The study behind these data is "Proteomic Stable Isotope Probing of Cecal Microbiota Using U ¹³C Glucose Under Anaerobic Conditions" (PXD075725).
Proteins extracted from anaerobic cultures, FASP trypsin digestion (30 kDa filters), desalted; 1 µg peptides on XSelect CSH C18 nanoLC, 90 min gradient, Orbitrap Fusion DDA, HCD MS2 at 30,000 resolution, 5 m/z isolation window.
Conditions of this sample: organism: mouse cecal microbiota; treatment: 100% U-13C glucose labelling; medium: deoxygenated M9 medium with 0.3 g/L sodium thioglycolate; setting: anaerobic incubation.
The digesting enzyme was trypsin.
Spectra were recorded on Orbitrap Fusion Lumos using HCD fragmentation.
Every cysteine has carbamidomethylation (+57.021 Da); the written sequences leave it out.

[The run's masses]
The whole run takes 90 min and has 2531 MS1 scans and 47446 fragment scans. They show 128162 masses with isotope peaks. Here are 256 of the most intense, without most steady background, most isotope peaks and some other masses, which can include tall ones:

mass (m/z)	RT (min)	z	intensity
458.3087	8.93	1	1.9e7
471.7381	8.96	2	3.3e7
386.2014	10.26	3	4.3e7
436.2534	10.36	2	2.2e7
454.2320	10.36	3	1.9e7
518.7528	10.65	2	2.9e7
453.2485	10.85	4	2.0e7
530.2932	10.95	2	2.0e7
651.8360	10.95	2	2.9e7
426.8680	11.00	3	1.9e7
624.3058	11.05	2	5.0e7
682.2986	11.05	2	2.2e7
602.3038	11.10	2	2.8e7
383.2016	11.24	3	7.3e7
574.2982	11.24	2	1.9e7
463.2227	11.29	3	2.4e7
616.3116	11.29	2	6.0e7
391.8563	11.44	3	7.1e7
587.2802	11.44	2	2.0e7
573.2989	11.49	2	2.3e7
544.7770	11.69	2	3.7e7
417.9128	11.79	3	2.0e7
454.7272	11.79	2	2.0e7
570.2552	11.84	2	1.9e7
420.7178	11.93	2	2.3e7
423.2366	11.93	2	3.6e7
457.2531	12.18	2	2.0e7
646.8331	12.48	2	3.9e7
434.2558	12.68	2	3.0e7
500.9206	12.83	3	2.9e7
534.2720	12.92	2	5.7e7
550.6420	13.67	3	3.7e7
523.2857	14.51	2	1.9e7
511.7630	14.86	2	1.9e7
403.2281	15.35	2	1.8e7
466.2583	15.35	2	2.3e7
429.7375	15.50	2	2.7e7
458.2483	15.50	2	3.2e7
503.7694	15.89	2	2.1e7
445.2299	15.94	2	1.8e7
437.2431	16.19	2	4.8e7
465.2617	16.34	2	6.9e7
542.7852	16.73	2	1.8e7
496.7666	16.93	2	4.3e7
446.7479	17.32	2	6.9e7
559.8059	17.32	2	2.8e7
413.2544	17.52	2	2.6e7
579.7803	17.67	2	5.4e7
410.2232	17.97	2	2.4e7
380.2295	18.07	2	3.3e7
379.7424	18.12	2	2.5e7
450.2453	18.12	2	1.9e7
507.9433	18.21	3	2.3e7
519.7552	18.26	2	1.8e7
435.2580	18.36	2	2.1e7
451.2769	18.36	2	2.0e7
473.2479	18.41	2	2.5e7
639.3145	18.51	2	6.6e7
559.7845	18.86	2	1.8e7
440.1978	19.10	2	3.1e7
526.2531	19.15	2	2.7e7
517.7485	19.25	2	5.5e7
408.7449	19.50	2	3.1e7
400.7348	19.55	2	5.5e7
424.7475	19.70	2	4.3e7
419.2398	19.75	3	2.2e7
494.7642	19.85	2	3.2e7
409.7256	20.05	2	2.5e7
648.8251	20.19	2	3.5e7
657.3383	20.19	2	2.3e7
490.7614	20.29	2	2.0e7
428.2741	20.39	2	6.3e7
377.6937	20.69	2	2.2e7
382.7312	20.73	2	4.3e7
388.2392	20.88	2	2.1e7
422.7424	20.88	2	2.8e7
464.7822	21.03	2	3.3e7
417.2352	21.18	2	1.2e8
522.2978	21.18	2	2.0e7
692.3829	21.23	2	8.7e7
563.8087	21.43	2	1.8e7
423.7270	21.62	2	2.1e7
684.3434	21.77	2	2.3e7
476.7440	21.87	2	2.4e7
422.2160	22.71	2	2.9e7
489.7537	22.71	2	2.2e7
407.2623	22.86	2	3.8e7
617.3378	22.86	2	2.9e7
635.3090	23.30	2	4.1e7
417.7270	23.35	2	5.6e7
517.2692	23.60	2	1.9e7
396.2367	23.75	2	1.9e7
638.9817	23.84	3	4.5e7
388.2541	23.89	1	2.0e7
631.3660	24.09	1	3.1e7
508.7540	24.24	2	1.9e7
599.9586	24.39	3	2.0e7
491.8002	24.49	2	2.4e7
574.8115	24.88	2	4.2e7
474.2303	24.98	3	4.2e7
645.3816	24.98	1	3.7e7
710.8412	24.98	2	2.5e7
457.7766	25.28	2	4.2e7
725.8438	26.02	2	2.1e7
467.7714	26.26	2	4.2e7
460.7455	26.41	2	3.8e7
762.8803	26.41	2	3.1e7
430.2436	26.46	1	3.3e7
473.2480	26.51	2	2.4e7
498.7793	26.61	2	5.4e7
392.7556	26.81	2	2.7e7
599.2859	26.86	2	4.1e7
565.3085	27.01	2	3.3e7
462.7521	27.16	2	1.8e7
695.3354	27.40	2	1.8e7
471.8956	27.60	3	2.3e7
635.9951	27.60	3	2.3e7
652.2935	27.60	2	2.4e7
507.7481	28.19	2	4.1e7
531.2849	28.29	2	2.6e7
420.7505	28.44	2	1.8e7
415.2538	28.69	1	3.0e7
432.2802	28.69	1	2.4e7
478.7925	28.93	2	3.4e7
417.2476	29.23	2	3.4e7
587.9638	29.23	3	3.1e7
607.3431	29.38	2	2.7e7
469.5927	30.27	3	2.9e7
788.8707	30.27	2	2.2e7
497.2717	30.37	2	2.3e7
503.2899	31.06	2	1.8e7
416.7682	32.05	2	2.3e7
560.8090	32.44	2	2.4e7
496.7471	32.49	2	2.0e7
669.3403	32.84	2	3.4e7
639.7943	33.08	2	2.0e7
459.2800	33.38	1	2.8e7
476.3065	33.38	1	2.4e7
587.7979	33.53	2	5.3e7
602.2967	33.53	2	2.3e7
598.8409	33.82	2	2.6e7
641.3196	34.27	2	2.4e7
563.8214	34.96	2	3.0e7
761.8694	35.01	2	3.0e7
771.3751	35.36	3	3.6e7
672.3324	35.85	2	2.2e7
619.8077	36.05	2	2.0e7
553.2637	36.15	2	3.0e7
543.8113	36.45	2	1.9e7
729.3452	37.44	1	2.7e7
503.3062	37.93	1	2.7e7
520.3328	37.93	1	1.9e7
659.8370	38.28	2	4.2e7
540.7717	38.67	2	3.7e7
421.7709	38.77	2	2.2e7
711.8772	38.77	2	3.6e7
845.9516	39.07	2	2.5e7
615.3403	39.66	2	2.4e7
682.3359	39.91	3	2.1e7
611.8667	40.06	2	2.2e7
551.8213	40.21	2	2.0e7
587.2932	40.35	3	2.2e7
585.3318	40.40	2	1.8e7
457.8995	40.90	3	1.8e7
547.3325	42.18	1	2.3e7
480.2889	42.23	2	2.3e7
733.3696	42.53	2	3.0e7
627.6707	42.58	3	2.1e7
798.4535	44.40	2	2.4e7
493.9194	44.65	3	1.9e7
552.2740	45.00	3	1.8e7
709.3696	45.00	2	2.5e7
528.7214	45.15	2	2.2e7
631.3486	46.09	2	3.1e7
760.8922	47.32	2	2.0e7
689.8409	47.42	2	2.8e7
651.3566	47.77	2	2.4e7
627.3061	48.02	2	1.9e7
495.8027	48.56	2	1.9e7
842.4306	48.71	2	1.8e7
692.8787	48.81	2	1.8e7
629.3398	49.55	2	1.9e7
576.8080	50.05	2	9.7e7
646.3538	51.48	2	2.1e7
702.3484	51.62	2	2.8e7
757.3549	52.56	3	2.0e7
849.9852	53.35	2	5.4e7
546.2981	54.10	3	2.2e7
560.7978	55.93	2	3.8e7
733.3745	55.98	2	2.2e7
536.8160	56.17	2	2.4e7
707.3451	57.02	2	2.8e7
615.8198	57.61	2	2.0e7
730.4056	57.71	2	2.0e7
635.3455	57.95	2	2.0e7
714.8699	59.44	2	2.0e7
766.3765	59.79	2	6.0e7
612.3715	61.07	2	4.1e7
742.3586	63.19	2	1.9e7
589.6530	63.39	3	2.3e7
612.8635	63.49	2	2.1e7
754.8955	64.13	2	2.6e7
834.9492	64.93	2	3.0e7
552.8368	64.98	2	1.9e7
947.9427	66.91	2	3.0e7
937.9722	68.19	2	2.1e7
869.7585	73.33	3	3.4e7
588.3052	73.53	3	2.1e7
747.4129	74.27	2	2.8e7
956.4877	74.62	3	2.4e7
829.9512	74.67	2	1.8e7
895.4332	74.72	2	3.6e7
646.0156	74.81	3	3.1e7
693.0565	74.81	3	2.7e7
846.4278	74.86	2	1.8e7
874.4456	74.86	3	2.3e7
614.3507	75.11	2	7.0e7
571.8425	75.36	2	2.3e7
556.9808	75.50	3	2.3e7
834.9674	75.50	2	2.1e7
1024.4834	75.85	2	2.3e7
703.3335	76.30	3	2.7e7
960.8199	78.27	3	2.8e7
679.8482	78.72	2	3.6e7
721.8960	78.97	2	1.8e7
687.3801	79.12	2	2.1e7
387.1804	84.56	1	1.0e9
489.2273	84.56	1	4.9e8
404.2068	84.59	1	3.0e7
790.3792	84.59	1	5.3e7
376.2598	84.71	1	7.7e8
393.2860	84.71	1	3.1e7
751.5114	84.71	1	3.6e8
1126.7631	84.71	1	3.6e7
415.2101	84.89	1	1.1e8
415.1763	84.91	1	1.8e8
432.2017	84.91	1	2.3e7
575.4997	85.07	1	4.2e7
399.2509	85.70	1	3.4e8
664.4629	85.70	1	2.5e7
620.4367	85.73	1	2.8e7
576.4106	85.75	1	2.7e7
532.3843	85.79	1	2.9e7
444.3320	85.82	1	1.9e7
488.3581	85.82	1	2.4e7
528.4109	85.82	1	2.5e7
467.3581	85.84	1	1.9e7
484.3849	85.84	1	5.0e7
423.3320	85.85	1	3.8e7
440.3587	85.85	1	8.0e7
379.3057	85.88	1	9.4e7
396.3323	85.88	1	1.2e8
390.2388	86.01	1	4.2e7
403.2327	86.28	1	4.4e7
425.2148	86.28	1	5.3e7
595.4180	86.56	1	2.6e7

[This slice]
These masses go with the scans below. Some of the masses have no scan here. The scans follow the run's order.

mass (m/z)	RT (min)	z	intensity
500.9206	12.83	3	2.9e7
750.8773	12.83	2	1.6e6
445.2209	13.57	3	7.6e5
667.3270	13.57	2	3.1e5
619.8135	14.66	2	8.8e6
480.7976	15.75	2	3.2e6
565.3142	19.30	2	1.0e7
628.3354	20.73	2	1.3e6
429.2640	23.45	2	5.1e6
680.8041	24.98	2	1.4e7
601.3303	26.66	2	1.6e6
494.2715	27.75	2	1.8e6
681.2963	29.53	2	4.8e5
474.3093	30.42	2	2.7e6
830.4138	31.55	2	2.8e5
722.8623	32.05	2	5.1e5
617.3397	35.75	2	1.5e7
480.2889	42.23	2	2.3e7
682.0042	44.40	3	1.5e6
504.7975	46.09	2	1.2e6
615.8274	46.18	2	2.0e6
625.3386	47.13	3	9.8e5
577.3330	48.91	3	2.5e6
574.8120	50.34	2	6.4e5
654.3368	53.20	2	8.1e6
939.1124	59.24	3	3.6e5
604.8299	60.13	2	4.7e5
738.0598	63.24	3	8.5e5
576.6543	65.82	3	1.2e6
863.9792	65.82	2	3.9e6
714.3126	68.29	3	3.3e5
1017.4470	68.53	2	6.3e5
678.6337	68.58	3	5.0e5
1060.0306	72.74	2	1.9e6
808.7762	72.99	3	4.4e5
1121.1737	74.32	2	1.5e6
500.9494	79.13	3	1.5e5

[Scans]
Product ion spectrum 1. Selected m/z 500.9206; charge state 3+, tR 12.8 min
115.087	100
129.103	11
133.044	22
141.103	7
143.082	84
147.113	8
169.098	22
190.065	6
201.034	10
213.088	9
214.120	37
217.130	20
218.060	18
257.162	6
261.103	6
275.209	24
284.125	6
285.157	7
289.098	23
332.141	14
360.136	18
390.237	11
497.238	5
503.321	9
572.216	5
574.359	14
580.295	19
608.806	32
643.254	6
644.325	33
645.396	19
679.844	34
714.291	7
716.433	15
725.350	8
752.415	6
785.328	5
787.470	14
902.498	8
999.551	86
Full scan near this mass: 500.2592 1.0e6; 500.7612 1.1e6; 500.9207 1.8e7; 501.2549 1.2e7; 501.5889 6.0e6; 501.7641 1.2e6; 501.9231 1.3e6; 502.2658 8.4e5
Interpreted peaks: 147.113 y1+ +K, 275.209 y2+ +K, 390.237 y3+ +D, 503.321 y4+ +I, 574.359 y5+ +A, 645.396 y6+ +A, 716.433 y7+ +A, 787.470 y8+ +A, 902.498 y9+ +D, 999.551 y10+ +P, 580.295 y11++ +C, 608.806 y12++ +G, 644.325 y13++ +A, 679.844 y14++ +A, 143.082 b2+ +AA, 214.120 b3+ +A, 285.157 b4+ +A, 714.291 b8+, 785.328 b9+ +A, 129.103 y1-H2O+, 115.087 a2+, 257.162 a4+, 190.065 int(GC-CO), 213.088 int(PD), 218.060 int(GC), 284.125 int(PDA), 289.098 int(AGC), 360.136 int(AAGC), 497.238 int(PDAAAA), 133.044 imm. C(cam)
Best candidate: AAAAGCPDAAAAIDKK
Estimated probability: 0.99
Not ruled out: none

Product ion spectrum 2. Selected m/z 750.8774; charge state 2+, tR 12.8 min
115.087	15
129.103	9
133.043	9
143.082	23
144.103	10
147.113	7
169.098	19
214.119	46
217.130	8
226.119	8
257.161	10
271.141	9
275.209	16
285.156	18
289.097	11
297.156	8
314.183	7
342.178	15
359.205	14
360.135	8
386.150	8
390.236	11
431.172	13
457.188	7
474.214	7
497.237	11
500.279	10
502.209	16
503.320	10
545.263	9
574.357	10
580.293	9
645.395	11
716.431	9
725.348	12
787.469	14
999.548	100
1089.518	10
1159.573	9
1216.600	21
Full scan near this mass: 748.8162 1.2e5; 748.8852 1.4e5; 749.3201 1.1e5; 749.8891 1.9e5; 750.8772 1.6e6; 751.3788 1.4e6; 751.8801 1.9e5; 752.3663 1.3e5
The same neutral mass as scan 1, in a different charge state and at about the same time. The peaks in common include scan 1's y3+, y4+, y5+, y6+, y7+, y8+, y10+ and y11++.
Interpreted peaks: 147.113 y1+ +K, 275.209 y2+ +K, 390.236 y3+ +D, 503.320 y4+ +I, 574.357 y5+ +A, 645.395 y6+ +A, 716.431 y7+ +A, 787.469 y8+ +A, 999.548 y10+ +PD, 500.279 y10++, 1159.573 y11+ +C, 580.293 y11++, 1216.600 y12+ +G, 143.082 b2+ +AA, 214.119 b3+ +A, 285.156 b4+ +A, 342.178 b5+ +G, 502.209 b6+ +C, 129.103 y1-H2O+, 115.087 a2+, 257.161 a4+, 314.183 a5+, 474.214 a6+, 271.141 int(AAAG), 289.097 int(AGC), 360.135 int(AAGC), 386.150 int(AGCP), 497.237 int(PDAAAA), 133.043 imm. C(cam)
Best candidate: AAAAGCPDAAAAIDKK
Estimated probability: 0.99
Not ruled out: none

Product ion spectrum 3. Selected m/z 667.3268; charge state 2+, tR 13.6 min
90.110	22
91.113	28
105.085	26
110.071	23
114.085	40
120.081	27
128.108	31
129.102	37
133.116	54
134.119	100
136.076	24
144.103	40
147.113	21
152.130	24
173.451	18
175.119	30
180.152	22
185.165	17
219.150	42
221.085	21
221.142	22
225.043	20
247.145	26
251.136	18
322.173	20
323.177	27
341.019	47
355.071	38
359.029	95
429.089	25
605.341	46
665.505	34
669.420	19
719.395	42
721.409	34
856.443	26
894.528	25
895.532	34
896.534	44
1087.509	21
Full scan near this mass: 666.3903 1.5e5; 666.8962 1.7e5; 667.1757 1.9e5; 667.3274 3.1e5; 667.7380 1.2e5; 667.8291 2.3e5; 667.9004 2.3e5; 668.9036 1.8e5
Interpreted peaks: 175.119 y1+ +R, 605.341 y5+, 856.443 y7+ +HN, 1087.509 y9+ +AC, 247.145 b2+ +FV, 219.150 a2+, 110.071 imm. H, 120.081 imm. F, 136.076 imm. Y
Best candidate: FVACHNPAYVR
Estimated probability: 0.85
Not ruled out: something unlisted [0.15]

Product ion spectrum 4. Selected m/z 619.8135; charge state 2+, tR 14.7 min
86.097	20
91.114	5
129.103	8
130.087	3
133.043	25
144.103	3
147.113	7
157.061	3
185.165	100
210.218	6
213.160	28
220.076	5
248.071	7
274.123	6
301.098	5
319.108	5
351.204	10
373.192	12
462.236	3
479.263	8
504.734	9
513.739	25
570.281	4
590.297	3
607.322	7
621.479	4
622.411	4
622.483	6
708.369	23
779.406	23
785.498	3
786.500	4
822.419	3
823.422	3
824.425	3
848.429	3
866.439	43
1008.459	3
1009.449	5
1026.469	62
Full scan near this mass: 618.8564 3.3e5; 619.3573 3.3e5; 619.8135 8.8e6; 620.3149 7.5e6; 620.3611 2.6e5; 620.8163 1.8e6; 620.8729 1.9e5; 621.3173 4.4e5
Interpreted peaks: 147.113 y1+ +K, 351.204 y3+ +GF, 479.263 y4+ +Q, 607.322 y5+ +Q, 708.369 y6+ +T, 779.406 y7+ +A, 866.439 y8+ +S, 1026.469 y9+ +C, 513.739 y9++, 570.281 y10++ +I, 213.160 b2+ +VI, 373.192 b3+ +C, 129.103 y1-H2O+, 130.087 y1-NH3+, 462.236 y4-NH3+, 590.297 y5-NH3+, 848.429 y8-H2O+, 1008.459 y9-H2O+, 1009.449 y9-NH3+, 504.734 y9-H2O++, 185.165 a2+, 220.076 int(CS-CO), 248.071 int(CS), 274.123 int(IC), 301.098 int(CSA-H2O), 319.108 int(CSA), 86.097 imm. L/I, 133.043 imm. C(cam)
Best candidate: VICSATQQGFK
Estimated probability: 0.99
Not ruled out: none

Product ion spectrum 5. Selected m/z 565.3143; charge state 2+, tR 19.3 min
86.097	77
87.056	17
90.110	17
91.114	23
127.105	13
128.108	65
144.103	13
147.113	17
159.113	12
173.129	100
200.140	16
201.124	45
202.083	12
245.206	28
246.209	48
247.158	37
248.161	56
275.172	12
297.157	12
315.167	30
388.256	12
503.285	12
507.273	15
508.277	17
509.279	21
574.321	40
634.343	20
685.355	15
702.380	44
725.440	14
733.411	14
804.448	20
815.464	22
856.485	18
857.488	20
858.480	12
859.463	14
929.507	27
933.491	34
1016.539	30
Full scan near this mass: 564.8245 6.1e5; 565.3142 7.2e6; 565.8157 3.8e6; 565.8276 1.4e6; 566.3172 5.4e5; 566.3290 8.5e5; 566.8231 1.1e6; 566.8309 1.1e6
Interpreted peaks: 147.113 y1+ +K, 275.172 y2+ +Q, 388.256 y3+ +I, 503.285 y4+ +D, 574.321 y5+ +A, 702.380 y6+ +Q, 815.464 y7+ +L, 929.507 y8+ +N, 1016.539 y9+ +S, 201.124 b2+ +IS, 315.167 b3+ +N, 685.355 y6-NH3+, 297.157 b3-H2O+, 173.129 a2+, 202.083 int(SN), 86.097 imm. L/I, 87.056 imm. N
Best candidate: ISNLQADIQK
Estimated probability: 0.99
Not ruled out: none

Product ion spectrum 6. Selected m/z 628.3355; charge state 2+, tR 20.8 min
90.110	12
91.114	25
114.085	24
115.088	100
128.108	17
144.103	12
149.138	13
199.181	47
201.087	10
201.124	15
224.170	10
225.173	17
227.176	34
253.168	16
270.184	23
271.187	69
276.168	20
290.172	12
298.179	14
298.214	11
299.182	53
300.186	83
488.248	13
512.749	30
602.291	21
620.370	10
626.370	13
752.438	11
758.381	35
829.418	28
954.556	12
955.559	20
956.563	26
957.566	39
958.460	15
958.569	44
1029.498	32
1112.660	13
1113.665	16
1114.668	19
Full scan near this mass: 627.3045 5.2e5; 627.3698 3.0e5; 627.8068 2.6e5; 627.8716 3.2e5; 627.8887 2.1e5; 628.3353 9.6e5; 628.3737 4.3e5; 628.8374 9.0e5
Interpreted peaks: 276.168 y2+ +TR, 488.248 y4+ +PD, 602.291 y5+ +N, 758.381 y7+ +GV, 829.418 y8+ +A, 958.460 y9+ +E, 1029.498 y10+ +A, 227.176 b2+ +IL, 298.214 b3+ +A, 199.181 a2+
Best candidate: ILAEAGVNPDTR
Estimated probability: 0.99
Not ruled out: none

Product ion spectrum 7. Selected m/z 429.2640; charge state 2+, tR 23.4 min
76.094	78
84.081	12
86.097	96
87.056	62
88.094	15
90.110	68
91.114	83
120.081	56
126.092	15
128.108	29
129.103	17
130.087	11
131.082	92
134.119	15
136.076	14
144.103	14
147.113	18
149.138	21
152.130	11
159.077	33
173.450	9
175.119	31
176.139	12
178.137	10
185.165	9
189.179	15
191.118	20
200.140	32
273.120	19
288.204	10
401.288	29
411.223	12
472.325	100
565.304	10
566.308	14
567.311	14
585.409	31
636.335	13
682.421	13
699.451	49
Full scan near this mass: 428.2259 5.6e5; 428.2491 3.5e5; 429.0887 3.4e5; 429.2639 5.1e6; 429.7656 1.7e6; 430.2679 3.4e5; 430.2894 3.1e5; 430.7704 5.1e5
Interpreted peaks: 175.119 y1+ +R, 288.204 y2+ +I, 401.288 y3+ +L, 472.325 y4+ +A, 585.409 y5+ +I, 699.451 y6+ +N, 159.077 b2+ +SA, 273.120 b3+ +N, 682.421 y6-NH3+, 131.082 a2+, 86.097 imm. L/I, 87.056 imm. N
Best candidate: SANIALIR
Estimated probability: 0.99
Not ruled out: none

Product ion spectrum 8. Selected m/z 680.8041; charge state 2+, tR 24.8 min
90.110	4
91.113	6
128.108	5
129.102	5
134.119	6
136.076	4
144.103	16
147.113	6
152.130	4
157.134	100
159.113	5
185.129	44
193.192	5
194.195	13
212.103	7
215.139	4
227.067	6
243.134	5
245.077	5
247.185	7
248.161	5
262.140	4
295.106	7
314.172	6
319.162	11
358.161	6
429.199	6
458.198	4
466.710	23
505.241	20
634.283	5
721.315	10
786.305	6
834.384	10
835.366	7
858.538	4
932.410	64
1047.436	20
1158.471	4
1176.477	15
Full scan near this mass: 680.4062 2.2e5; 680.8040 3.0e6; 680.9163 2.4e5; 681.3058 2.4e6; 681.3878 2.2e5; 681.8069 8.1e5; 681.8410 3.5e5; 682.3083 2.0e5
Interpreted peaks: 147.113 y1+ +K, 262.140 y2+ +D, 319.162 y3+ +G, 505.241 y4+ +W, 634.283 y5+ +E, 721.315 y6+ +S, 835.366 y7+ +N, 932.410 y8+ +P, 466.710 y8++, 1047.436 y9+ +D, 1176.477 y10+ +E, 185.129 b2+ +AL, 314.172 b3+ +E, 429.199 b4+ +D, 129.102 y1-H2O+, 458.198 y8-NH3++, 1158.471 y10-H2O+, 157.134 a2+, 212.103 int(PN), 215.139 int(LE-CO), 227.067 int(ED-H2O), 243.134 int(LE), 245.077 int(ED), 358.161 int(LED)
Best candidate: ALEDPNSEWGDK
Estimated probability: 0.99
Not ruled out: none

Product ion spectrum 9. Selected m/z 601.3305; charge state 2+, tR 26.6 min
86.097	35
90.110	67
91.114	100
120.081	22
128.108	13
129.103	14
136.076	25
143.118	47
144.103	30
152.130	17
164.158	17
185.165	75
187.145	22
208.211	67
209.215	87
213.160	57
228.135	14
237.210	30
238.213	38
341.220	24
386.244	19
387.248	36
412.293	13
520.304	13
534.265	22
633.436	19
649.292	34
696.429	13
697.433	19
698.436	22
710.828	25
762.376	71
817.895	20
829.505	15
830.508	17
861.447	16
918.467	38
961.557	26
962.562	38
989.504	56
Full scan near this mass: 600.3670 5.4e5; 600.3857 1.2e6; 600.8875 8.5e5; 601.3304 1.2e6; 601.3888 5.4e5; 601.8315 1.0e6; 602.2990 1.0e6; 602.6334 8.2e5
Interpreted peaks: 534.265 y5+, 649.292 y6+ +D, 762.376 y7+ +L, 861.447 y8+ +V, 918.467 y9+ +G, 989.504 y10+ +A, 213.160 b2+ +VL, 341.220 b4+ +AG, 185.165 a2+, 228.135 int(AGV), 86.097 imm. L/I
Best candidate: VLAGVLDSNASR
Estimated probability: 0.99
Not ruled out: none

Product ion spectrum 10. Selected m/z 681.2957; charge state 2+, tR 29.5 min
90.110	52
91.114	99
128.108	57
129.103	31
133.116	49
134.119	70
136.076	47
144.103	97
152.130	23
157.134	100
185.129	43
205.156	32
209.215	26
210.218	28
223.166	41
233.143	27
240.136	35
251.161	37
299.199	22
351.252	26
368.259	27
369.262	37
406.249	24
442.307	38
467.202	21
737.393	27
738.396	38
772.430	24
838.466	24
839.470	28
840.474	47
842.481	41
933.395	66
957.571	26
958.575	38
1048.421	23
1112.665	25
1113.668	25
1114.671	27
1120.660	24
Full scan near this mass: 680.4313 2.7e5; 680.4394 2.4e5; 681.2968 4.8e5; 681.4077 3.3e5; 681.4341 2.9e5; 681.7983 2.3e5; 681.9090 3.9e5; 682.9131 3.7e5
Against scan 8, the neutral mass is about 0.98 Da heavier. Recurring here: scan 8's b2+. Moved by the same mass, divided by the ion's charge: that scan's y8+ to 933.395, y8++ to 467.202, y9+ to 1048.421.
Interpreted peaks: 933.395 y8+, 467.202 y8++, 1048.421 y9+ +D, 185.129 b2+ +AL, 129.103 y1-H2O+, 157.134 a2+
Best candidate: ALEDPN[Deamidated]SEWGDK
Estimated probability: 0.60
Not ruled out: something unlisted [0.40]

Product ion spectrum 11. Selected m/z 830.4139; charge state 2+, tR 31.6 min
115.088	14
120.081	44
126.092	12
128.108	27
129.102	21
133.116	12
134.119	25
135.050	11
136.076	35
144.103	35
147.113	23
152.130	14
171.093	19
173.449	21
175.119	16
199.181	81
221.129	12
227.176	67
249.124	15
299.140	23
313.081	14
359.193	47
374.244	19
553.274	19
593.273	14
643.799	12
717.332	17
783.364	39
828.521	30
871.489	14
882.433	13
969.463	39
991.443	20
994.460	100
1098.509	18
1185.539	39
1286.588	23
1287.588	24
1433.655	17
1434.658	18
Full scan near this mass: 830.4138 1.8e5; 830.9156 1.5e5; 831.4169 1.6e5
Interpreted peaks: 147.113 y1+ +K, 359.193 y3+ +PD, 553.274 y5+ +GH, 783.364 y7+ +TE, 882.433 y8+ +V, 969.463 y9+ +S, 1098.509 y10+ +E, 1185.539 y11+ +S, 593.273 y11++, 1286.588 y12+ +T, 643.799 y12++, 1433.655 y13+ +F, 717.332 y13++, 227.176 b2+ +LL, 374.244 b3+ +F, 129.102 y1-H2O+, 199.181 a2+, 221.129 int(FT-CO), 249.124 int(FT), 120.081 imm. F, 1287.588 y12+ isotope, 1434.658 y13+ isotope
Best candidate: LLFTSESVTEGHPDK
Estimated probability: 0.90
Not ruled out: ILFTSESVTEGHPDK [0.10]

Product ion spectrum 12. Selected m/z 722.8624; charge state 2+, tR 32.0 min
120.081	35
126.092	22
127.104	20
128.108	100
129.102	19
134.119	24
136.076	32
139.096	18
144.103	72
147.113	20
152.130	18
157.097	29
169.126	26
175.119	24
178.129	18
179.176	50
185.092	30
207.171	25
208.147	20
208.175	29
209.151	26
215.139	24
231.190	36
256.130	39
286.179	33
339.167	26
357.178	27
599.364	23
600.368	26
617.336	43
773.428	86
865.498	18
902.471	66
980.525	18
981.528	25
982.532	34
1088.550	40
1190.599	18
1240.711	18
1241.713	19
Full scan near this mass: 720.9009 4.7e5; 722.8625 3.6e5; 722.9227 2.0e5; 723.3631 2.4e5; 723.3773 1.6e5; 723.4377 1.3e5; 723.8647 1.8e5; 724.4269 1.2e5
Interpreted peaks: 175.119 y1+ +R, 617.336 y6+, 773.428 y8+ +GV, 902.471 y9+ +E, 1088.550 y10+ +W, 185.092 b2+ +SP, 256.130 b3+ +A, 357.178 b4+ +T, 339.167 b4-H2O+, 157.097 a2+
Best candidate: SPATWEGVTVANGR
Estimated probability: 0.99
Not ruled out: none

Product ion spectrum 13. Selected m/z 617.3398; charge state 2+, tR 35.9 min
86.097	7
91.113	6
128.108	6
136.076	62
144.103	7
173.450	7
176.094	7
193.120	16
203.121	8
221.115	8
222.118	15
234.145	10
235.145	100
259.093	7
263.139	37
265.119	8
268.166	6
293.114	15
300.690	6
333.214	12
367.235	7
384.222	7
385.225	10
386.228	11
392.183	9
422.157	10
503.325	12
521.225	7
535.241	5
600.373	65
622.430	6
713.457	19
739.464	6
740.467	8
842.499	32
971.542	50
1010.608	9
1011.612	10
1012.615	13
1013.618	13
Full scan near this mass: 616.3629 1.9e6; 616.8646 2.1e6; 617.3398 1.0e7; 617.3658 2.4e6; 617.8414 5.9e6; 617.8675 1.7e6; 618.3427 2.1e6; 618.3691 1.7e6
Interpreted peaks: no assignments
Best candidate: none found

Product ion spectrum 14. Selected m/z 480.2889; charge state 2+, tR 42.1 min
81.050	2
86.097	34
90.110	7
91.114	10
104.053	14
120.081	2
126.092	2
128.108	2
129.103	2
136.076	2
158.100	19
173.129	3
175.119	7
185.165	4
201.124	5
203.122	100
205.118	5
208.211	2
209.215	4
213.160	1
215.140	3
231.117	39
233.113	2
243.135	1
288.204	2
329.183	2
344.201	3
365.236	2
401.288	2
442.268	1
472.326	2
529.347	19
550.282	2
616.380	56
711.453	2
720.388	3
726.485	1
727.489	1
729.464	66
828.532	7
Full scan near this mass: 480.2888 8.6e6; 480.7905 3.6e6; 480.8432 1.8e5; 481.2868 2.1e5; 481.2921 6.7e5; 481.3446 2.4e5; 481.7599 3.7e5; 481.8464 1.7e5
Interpreted peaks: 175.119 y1+ +R, 288.204 y2+ +L, 401.288 y3+ +L, 472.326 y4+ +A, 529.347 y5+ +G, 616.380 y6+ +S, 729.464 y7+ +I, 365.236 y7++, 828.532 y8+ +V, 231.117 b2+ +MV, 344.201 b3+ +I, 711.453 y7-H2O+, 203.122 a2+, 173.129 int(IS-CO), 185.165 int(VI-CO), 201.124 int(IS), 213.160 int(VI), 329.183 int(ISGA), 86.097 imm. L/I, 104.053 imm. M
Best candidate: MVISGALLR
Estimated probability: 0.99
Not ruled out: none

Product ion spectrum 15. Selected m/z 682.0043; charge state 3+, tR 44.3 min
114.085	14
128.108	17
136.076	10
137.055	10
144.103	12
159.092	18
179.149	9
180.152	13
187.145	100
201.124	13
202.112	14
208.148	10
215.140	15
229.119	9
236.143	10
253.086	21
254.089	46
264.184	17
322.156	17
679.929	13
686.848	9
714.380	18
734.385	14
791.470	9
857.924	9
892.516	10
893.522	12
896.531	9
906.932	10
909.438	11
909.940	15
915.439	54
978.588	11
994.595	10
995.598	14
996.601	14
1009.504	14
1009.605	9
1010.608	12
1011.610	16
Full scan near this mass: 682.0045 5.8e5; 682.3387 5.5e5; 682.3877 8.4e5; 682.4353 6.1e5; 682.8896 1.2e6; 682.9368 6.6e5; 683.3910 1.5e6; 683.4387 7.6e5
Interpreted peaks: no assignments
Best candidate: unidentified

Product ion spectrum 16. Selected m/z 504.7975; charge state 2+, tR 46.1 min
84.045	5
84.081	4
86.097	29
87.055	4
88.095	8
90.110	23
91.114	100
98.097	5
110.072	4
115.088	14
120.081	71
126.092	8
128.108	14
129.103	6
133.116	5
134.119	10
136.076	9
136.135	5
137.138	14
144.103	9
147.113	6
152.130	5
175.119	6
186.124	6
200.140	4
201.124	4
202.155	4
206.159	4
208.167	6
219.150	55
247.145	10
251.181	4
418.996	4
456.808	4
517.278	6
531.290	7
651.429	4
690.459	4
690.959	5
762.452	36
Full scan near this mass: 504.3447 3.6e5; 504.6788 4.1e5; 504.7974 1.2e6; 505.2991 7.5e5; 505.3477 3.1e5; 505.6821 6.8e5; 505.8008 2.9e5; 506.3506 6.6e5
Interpreted peaks: 147.113 y1+ +K, 762.452 y7+, 247.145 b2+ +FV, 129.103 y1-H2O+, 219.150 a2+, 84.081 imm. K-NH3, 87.055 imm. N, 120.081 imm. F
Best candidate: FVGFVNVVK
Estimated probability: 0.90
Not ruled out: none

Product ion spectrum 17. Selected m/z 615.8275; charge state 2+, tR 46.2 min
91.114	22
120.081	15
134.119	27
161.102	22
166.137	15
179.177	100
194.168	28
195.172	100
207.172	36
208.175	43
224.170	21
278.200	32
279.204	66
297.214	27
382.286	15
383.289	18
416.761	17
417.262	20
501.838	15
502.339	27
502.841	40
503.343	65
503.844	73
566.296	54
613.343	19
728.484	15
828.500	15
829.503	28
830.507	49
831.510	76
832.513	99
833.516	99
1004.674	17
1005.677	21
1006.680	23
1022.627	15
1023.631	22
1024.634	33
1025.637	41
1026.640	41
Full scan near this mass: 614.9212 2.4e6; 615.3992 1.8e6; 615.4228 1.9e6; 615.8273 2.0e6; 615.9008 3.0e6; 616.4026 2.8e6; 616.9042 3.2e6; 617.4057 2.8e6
Interpreted peaks: 566.296 y10++, 120.081 imm. F
Best candidate: VPGLNLDNFNK
Estimated probability: 0.60
Not ruled out: something unlisted [0.40]

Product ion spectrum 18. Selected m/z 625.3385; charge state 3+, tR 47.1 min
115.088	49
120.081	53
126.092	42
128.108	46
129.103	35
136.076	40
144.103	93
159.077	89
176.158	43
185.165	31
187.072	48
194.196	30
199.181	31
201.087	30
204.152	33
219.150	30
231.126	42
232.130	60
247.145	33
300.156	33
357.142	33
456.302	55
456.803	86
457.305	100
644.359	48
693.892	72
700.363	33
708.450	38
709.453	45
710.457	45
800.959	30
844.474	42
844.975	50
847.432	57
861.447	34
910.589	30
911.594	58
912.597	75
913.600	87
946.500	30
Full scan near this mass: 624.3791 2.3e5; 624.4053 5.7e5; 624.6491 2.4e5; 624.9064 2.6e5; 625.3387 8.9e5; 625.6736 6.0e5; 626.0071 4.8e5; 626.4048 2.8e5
Interpreted peaks: 861.447 y8+, 644.359 y12++, 693.892 y13++ +V, 800.959 y15++ +TI, 844.474 y16++ +S, 187.072 b2+ +DA, 129.103 y1-H2O+, 357.142 b4-H2O+, 159.077 a2+, 120.081 imm. F, 844.975 y16++ isotope
Best candidate: DASTIVAINKN[Deamidated]GNAPIFK
Estimated probability: 0.60
Not ruled out: DASTIVAINKNGN[Deamidated]APIFK [0.20]; something unlisted [0.20]

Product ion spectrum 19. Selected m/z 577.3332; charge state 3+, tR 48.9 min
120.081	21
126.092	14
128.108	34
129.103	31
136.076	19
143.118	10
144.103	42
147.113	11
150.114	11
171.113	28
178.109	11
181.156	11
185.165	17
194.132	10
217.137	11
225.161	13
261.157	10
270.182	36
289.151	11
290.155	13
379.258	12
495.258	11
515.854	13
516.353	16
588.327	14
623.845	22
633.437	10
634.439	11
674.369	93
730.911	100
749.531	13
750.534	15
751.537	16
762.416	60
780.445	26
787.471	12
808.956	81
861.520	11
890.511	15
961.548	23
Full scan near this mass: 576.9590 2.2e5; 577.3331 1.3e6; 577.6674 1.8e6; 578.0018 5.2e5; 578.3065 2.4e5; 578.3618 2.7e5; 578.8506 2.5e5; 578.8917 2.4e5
Interpreted peaks: 147.113 y1+ +K, 261.157 y3+ +GG, 495.258 y5+ +SF, 762.416 y8+ +PAV, 890.511 y9+ +K, 961.548 y10+ +A, 588.327 y12++ +DV, 623.845 y13++ +A, 674.369 y14++ +T, 730.911 y15++ +L, 780.445 y16++ +V, 808.956 y17++ +G, 171.113 b2+ +LG, 270.182 b3+ +V, 129.103 y1-H2O+, 289.151 y6-NH3++, 143.118 a2+, 120.081 imm. F
Best candidate: LGVLTADVAKPAVSFGGK
Estimated probability: 0.99
Not ruled out: none

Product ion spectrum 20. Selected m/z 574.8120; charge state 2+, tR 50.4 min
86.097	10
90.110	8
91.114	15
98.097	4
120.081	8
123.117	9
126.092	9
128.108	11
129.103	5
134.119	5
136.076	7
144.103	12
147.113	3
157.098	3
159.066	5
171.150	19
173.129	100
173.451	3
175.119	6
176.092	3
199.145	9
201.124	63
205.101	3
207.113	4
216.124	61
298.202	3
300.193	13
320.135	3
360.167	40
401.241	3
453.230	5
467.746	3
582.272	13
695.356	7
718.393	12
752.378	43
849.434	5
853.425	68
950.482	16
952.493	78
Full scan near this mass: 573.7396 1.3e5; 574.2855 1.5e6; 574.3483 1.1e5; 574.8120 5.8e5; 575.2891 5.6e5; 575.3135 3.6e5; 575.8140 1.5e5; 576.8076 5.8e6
Interpreted peaks: 175.119 y1+ +R, 718.393 y6+, 849.434 y7+ +M, 950.482 y8+ +T, 199.145 b2+ +VV, 300.193 b3+ +T, 171.150 a2+, 86.097 imm. L/I
Best candidate: VVTMGEIMLR
Estimated probability: 0.90
Not ruled out: none

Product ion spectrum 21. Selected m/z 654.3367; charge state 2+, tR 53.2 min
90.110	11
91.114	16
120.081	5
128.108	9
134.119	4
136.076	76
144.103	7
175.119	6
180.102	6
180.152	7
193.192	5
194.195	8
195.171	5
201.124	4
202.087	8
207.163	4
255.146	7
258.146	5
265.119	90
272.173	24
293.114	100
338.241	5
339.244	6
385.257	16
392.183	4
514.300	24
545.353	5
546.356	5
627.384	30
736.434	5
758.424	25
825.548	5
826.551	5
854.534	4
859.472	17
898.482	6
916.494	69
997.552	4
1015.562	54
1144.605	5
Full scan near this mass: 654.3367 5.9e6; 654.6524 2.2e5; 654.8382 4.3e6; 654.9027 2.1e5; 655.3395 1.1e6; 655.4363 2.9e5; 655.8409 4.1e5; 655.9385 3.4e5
Interpreted peaks: 175.119 y1+ +R, 272.173 y2+ +P, 385.257 y3+ +I, 514.300 y4+ +E, 627.384 y5+ +I, 758.424 y6+ +M, 859.472 y7+ +T, 916.494 y8+ +G, 1015.562 y9+ +V, 1144.605 y10+ +E, 293.114 b2+ +YE, 392.183 b3+ +V, 255.146 y2-NH3+, 898.482 y8-H2O+, 997.552 y9-H2O+, 265.119 a2+, 258.146 int(VGT), 136.076 imm. Y
Best candidate: YEVGTMIEIPR
Estimated probability: 0.99
Not ruled out: none

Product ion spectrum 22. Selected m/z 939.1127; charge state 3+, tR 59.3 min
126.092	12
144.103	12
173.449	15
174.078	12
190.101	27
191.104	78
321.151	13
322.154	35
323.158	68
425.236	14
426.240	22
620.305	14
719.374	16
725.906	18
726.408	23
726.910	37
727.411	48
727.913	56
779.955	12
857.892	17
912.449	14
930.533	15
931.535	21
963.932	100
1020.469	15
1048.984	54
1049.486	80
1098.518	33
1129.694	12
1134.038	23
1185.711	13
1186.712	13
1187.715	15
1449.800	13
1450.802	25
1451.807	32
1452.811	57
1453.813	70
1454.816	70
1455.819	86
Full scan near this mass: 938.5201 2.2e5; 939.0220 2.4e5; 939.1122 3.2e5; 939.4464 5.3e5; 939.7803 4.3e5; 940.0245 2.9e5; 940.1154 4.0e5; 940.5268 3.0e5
Interpreted peaks: 912.449 y9+, 857.892 y17++, 963.932 y19++ +PD, 1020.469 y20++ +L, 1048.984 y21++ +G, 1098.518 y22++ +V, 1134.038 y23++ +A, 620.305 b7+, 719.374 b8+ +V, 1049.486 b22++
Best candidate: GYASGLAVGLPDGQMGNSEVGHLNMGAGR
Estimated probability: 0.75
Not ruled out: GYASGLAVGLPDGQMGNSEVGHMNIGAGR [0.15]

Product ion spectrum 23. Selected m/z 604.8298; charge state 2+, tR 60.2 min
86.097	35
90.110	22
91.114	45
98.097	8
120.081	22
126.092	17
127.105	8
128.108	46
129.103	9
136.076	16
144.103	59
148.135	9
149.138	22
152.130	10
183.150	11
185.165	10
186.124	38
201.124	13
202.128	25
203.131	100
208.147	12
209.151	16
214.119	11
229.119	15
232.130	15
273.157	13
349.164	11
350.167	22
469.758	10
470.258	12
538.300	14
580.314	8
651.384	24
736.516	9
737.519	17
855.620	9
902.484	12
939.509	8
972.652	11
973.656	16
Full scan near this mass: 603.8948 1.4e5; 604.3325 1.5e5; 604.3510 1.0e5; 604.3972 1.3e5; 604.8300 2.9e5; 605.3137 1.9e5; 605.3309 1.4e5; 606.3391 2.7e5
Interpreted peaks: 538.300 y4+, 651.384 y5+ +I, 229.119 b2+ +LD, 201.124 a2+, 86.097 imm. L/I, 136.076 imm. Y
Best candidate: LDESIISYIR
Estimated probability: 0.90
Not ruled out: none

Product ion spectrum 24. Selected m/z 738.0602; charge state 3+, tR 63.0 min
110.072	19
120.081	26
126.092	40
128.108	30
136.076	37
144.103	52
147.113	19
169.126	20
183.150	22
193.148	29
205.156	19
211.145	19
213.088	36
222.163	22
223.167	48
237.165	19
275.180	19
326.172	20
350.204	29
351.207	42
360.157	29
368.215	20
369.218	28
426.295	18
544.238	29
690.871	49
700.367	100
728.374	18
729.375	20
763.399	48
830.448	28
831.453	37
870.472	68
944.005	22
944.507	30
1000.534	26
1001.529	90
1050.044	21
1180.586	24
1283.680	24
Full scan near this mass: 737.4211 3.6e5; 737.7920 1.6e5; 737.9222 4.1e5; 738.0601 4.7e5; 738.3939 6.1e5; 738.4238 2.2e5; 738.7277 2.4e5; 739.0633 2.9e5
Interpreted peaks: 147.113 y1+ +K, 763.399 y6+, 1180.586 y11+, 870.472 y16++, 944.005 y17++ +F, 1001.529 y18++ +D, 1050.044 y19++ +P, 700.367 y19+++, 211.145 b2+ +LP, 326.172 b3+ +D, 183.150 a2+, 360.157 int(PDF), 110.072 imm. H, 120.081 imm. F, 136.076 imm. Y, 944.507 y17++ isotope
Best candidate: LPDFPIVLHGSSSVPQEYVK
Estimated probability: 0.90
Not ruled out: none

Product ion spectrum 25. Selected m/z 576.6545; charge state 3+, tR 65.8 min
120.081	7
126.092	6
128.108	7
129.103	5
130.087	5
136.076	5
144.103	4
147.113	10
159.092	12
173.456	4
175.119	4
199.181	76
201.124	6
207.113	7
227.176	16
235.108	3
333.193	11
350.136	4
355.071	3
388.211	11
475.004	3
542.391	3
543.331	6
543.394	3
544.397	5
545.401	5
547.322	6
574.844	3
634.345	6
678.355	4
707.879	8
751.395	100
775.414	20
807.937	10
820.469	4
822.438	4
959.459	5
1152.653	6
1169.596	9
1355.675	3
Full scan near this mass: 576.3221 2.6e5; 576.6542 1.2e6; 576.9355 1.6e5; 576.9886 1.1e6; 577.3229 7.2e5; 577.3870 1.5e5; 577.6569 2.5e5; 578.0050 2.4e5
Interpreted peaks: 175.119 y1+ +R, 547.322 y5+, 678.355 y6+ +M, 775.414 y7+ +P, 388.211 y7++
Best candidate: INNVGLIEVPMGTTLR isolated at M+1
Estimated probability: 0.60
Not ruled out: LISALERVEAELQEK [0.10]; something unlisted [0.30]

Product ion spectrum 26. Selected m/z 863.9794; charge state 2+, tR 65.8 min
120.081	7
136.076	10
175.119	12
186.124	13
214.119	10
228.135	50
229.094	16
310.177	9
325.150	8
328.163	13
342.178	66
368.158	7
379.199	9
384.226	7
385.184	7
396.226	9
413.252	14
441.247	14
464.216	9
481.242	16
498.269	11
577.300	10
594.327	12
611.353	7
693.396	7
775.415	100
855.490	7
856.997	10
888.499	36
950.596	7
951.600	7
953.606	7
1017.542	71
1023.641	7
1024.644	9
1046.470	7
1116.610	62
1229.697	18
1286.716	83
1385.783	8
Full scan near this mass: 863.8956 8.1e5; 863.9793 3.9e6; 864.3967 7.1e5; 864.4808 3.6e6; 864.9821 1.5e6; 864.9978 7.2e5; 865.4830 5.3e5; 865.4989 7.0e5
Interpreted peaks: 175.119 y1+ +R, 775.415 y7+, 1116.610 y10+ +IEV, 1229.697 y11+ +L, 1286.716 y12+ +G, 1385.783 y13+ +V, 693.396 y13++, 228.135 b2+ +IN, 342.178 b3+ +N, 441.247 b4+ +V, 498.269 b5+ +G, 611.353 b6+ +L, 325.150 b3-NH3+, 481.242 b5-NH3+, 594.327 b6-NH3+, 413.252 a4+, 186.124 int(NV-CO), 214.119 int(NV), 229.094 int(NN), 328.163 int(NNV), 384.226 int(NVGL), 385.184 int(NNVG)
Best candidate: INNVGLIEVPMGTTLR
Estimated probability: 0.90
Not ruled out: none

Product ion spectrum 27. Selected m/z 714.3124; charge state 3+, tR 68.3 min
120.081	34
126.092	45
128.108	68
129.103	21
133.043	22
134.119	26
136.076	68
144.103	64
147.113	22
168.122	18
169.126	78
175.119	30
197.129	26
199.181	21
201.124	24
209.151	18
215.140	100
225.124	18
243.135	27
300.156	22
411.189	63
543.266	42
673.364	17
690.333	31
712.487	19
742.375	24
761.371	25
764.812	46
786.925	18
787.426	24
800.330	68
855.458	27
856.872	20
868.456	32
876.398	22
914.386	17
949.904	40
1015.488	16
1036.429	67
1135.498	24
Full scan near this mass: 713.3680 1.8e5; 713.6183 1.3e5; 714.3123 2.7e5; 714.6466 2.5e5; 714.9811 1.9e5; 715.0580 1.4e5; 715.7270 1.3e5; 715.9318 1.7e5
Interpreted peaks: 175.119 y1+ +R, 543.266 y5+, 690.333 y6+ +F, 761.371 y7+ +A, 876.398 y8+ +D, 1036.429 y9+ +C, 1135.498 y10+ +V, 764.812 y13++ +DDY, 800.330 y14++ +A, 856.872 y15++ +L, 914.386 y16++ +D, 949.904 y17++ +A, 243.135 b2+ +EL, 225.124 b2-H2O+, 411.189 b4-H2O+, 215.140 a2+, 300.156 int(LAD), 120.081 imm. F, 133.043 imm. C(cam), 136.076 imm. Y
Best candidate: ELADLADDYVCDAFGSSHR
Estimated probability: 0.99
Not ruled out: none

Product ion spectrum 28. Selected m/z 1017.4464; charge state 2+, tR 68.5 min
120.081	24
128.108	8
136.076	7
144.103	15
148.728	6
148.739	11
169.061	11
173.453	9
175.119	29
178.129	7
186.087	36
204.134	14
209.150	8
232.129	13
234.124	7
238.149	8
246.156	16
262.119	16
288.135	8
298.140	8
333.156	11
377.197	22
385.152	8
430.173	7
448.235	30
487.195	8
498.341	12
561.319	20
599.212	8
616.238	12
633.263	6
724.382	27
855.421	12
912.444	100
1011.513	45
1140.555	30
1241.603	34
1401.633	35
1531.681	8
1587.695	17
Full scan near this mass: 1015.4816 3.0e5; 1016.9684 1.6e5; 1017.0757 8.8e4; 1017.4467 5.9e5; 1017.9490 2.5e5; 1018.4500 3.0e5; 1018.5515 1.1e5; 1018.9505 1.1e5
Interpreted peaks: 175.119 y1+ +R, 246.156 y2+ +A, 377.197 y3+ +M, 448.235 y4+ +A, 561.319 y5+ +L, 724.382 y6+ +Y, 855.421 y7+ +M, 912.444 y8+ +G, 1011.513 y9+ +V, 1140.555 y10+ +E, 1241.603 y11+ +T, 1401.633 y12+ +C, 1587.695 y14+ +GE, 186.087 b2+ +AN, 333.156 b3+ +F, 633.263 b6+ +NGE, 169.061 b2-NH3+, 430.173 b4-NH3+, 487.195 b5-NH3+, 616.238 b6-NH3+, 234.124 int(NF-CO), 262.119 int(NF), 120.081 imm. F, 136.076 imm. Y
Best candidate: ANFNGECTEVGMYLAMAR
Estimated probability: 0.99
Not ruled out: none

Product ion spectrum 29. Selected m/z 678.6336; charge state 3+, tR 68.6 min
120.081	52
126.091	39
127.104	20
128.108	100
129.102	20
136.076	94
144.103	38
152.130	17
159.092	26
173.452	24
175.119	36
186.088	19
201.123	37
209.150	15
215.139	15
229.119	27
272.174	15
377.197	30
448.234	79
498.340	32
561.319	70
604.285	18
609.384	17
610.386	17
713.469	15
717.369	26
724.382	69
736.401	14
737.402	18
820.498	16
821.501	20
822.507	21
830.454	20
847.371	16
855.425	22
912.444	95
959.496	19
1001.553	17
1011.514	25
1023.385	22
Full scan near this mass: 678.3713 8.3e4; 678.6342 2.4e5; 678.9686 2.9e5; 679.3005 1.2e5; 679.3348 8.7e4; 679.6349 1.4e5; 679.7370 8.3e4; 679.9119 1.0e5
Same neutral mass as scan 28, at another charge and at about the same time. Shared peaks include scan 28's y1+, y3+, y4+, y5+, y6+, y7+, y8+ and y9+.
Interpreted peaks: 175.119 y1+ +R, 377.197 y3+ +MA, 448.234 y4+ +A, 561.319 y5+ +L, 724.382 y6+ +Y, 855.425 y7+ +M, 912.444 y8+ +G, 1011.514 y9+ +V, 186.088 b2+ +AN, 1023.385 b9+, 201.123 int(EV-CO), 229.119 int(EV), 120.081 imm. F, 136.076 imm. Y
Best candidate: ANFNGECTEVGMYLAMAR
Estimated probability: 0.99
Not ruled out: none

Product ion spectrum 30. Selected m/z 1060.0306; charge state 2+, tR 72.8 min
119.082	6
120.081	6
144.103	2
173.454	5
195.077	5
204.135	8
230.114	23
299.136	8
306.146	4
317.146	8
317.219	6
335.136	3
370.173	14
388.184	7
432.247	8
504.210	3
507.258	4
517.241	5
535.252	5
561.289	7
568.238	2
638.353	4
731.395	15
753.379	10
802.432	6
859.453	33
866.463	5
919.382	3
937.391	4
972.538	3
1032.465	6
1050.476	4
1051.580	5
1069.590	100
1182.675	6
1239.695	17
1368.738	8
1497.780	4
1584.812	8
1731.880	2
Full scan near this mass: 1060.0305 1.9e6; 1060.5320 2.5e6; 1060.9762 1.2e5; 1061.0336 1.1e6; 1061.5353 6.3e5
Interpreted peaks: no assignments
Best candidate: unassigned

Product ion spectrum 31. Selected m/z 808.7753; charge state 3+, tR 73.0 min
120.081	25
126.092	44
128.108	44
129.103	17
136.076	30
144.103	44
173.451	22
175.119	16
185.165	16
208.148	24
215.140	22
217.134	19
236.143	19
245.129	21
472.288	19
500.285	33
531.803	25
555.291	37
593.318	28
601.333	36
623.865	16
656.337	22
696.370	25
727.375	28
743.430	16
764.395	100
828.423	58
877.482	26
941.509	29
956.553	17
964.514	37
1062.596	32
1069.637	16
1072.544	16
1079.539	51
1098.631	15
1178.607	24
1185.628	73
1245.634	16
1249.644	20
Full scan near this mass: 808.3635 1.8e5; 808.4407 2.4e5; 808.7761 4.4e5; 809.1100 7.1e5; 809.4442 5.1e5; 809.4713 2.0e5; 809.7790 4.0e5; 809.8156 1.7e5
Interpreted peaks: 175.119 y1+ +R, 500.285 y4+ +PVE, 601.333 y5+ +T, 764.395 y6+ +Y, 877.482 y7+ +I, 964.514 y8+ +S, 1079.539 y9+ +D, 1178.607 y10+ +V, 1249.644 y11+ +A, 696.370 b6+, 1062.596 b10+, 531.803 b10++, 623.865 b12++ +IA, 136.076 imm. Y
Best candidate: NKNPELPIGVIAVDSIYTPVER
Estimated probability: 0.99
Not ruled out: none

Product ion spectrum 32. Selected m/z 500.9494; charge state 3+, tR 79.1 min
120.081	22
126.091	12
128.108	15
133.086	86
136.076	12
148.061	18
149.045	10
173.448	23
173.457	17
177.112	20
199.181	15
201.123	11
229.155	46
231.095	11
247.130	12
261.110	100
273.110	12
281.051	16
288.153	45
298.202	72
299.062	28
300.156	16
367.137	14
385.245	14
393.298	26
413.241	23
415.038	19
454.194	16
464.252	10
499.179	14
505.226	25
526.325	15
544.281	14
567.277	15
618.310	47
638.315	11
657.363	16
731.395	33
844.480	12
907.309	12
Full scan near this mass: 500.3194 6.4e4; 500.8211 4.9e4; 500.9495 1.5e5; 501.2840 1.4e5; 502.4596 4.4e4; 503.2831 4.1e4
Interpreted peaks: 505.226 y4+, 618.310 y5+ +I, 731.395 y6+ +L, 844.480 y7+ +I, 300.156 b3+ +LAD, 413.241 b4+ +I, 526.325 b5+ +I, 657.363 b6+ +M, 385.245 a4+
Best candidate: LADIIMILINDEK
Estimated probability: 0.99
Not ruled out: none

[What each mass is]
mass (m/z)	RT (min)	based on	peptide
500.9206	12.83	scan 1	AAAAGCPDAAAAIDKK
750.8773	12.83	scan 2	AAAAGCPDAAAAIDKK
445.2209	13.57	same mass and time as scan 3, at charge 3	FVACHNPAYVR
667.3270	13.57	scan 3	FVACHNPAYVR
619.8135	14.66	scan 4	VICSATQQGFK
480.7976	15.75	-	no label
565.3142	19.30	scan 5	ISNLQADIQK
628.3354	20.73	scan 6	ILAEAGVNPDTR
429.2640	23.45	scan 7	SANIALIR
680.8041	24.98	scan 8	ALEDPNSEWGDK
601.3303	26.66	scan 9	VLAGVLDSNASR
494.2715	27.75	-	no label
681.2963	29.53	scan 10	ALEDPN[Deamidated]SEWGDK (uncertain)
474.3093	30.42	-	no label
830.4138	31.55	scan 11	LLFTSESVTEGHPDK
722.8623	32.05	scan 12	SPATWEGVTVANGR
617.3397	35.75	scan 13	no label
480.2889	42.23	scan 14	MVISGALLR
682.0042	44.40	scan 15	no label
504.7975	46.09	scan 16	FVGFVNVVK
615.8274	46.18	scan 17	VPGLNLDNFNK (uncertain)
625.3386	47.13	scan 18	DASTIVAINKN[Deamidated]GNAPIFK (uncertain)
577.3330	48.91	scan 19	LGVLTADVAKPAVSFGGK
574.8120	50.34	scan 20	VVTMGEIMLR
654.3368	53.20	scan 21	YEVGTMIEIPR
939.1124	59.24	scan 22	GYASGLAVGLPDGQMGNSEVGHLNMGAGR (uncertain)
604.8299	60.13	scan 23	LDESIISYIR
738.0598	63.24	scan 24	LPDFPIVLHGSSSVPQEYVK
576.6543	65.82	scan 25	INNVGLIEVPMGTTLR isolated at M+1 (uncertain)
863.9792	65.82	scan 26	INNVGLIEVPMGTTLR
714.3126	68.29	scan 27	ELADLADDYVCDAFGSSHR
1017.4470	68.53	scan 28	ANFNGECTEVGMYLAMAR
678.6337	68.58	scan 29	ANFNGECTEVGMYLAMAR
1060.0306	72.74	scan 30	no label
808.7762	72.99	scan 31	NKNPELPIGVIAVDSIYTPVER
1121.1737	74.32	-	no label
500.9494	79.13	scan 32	LADIIMILINDEK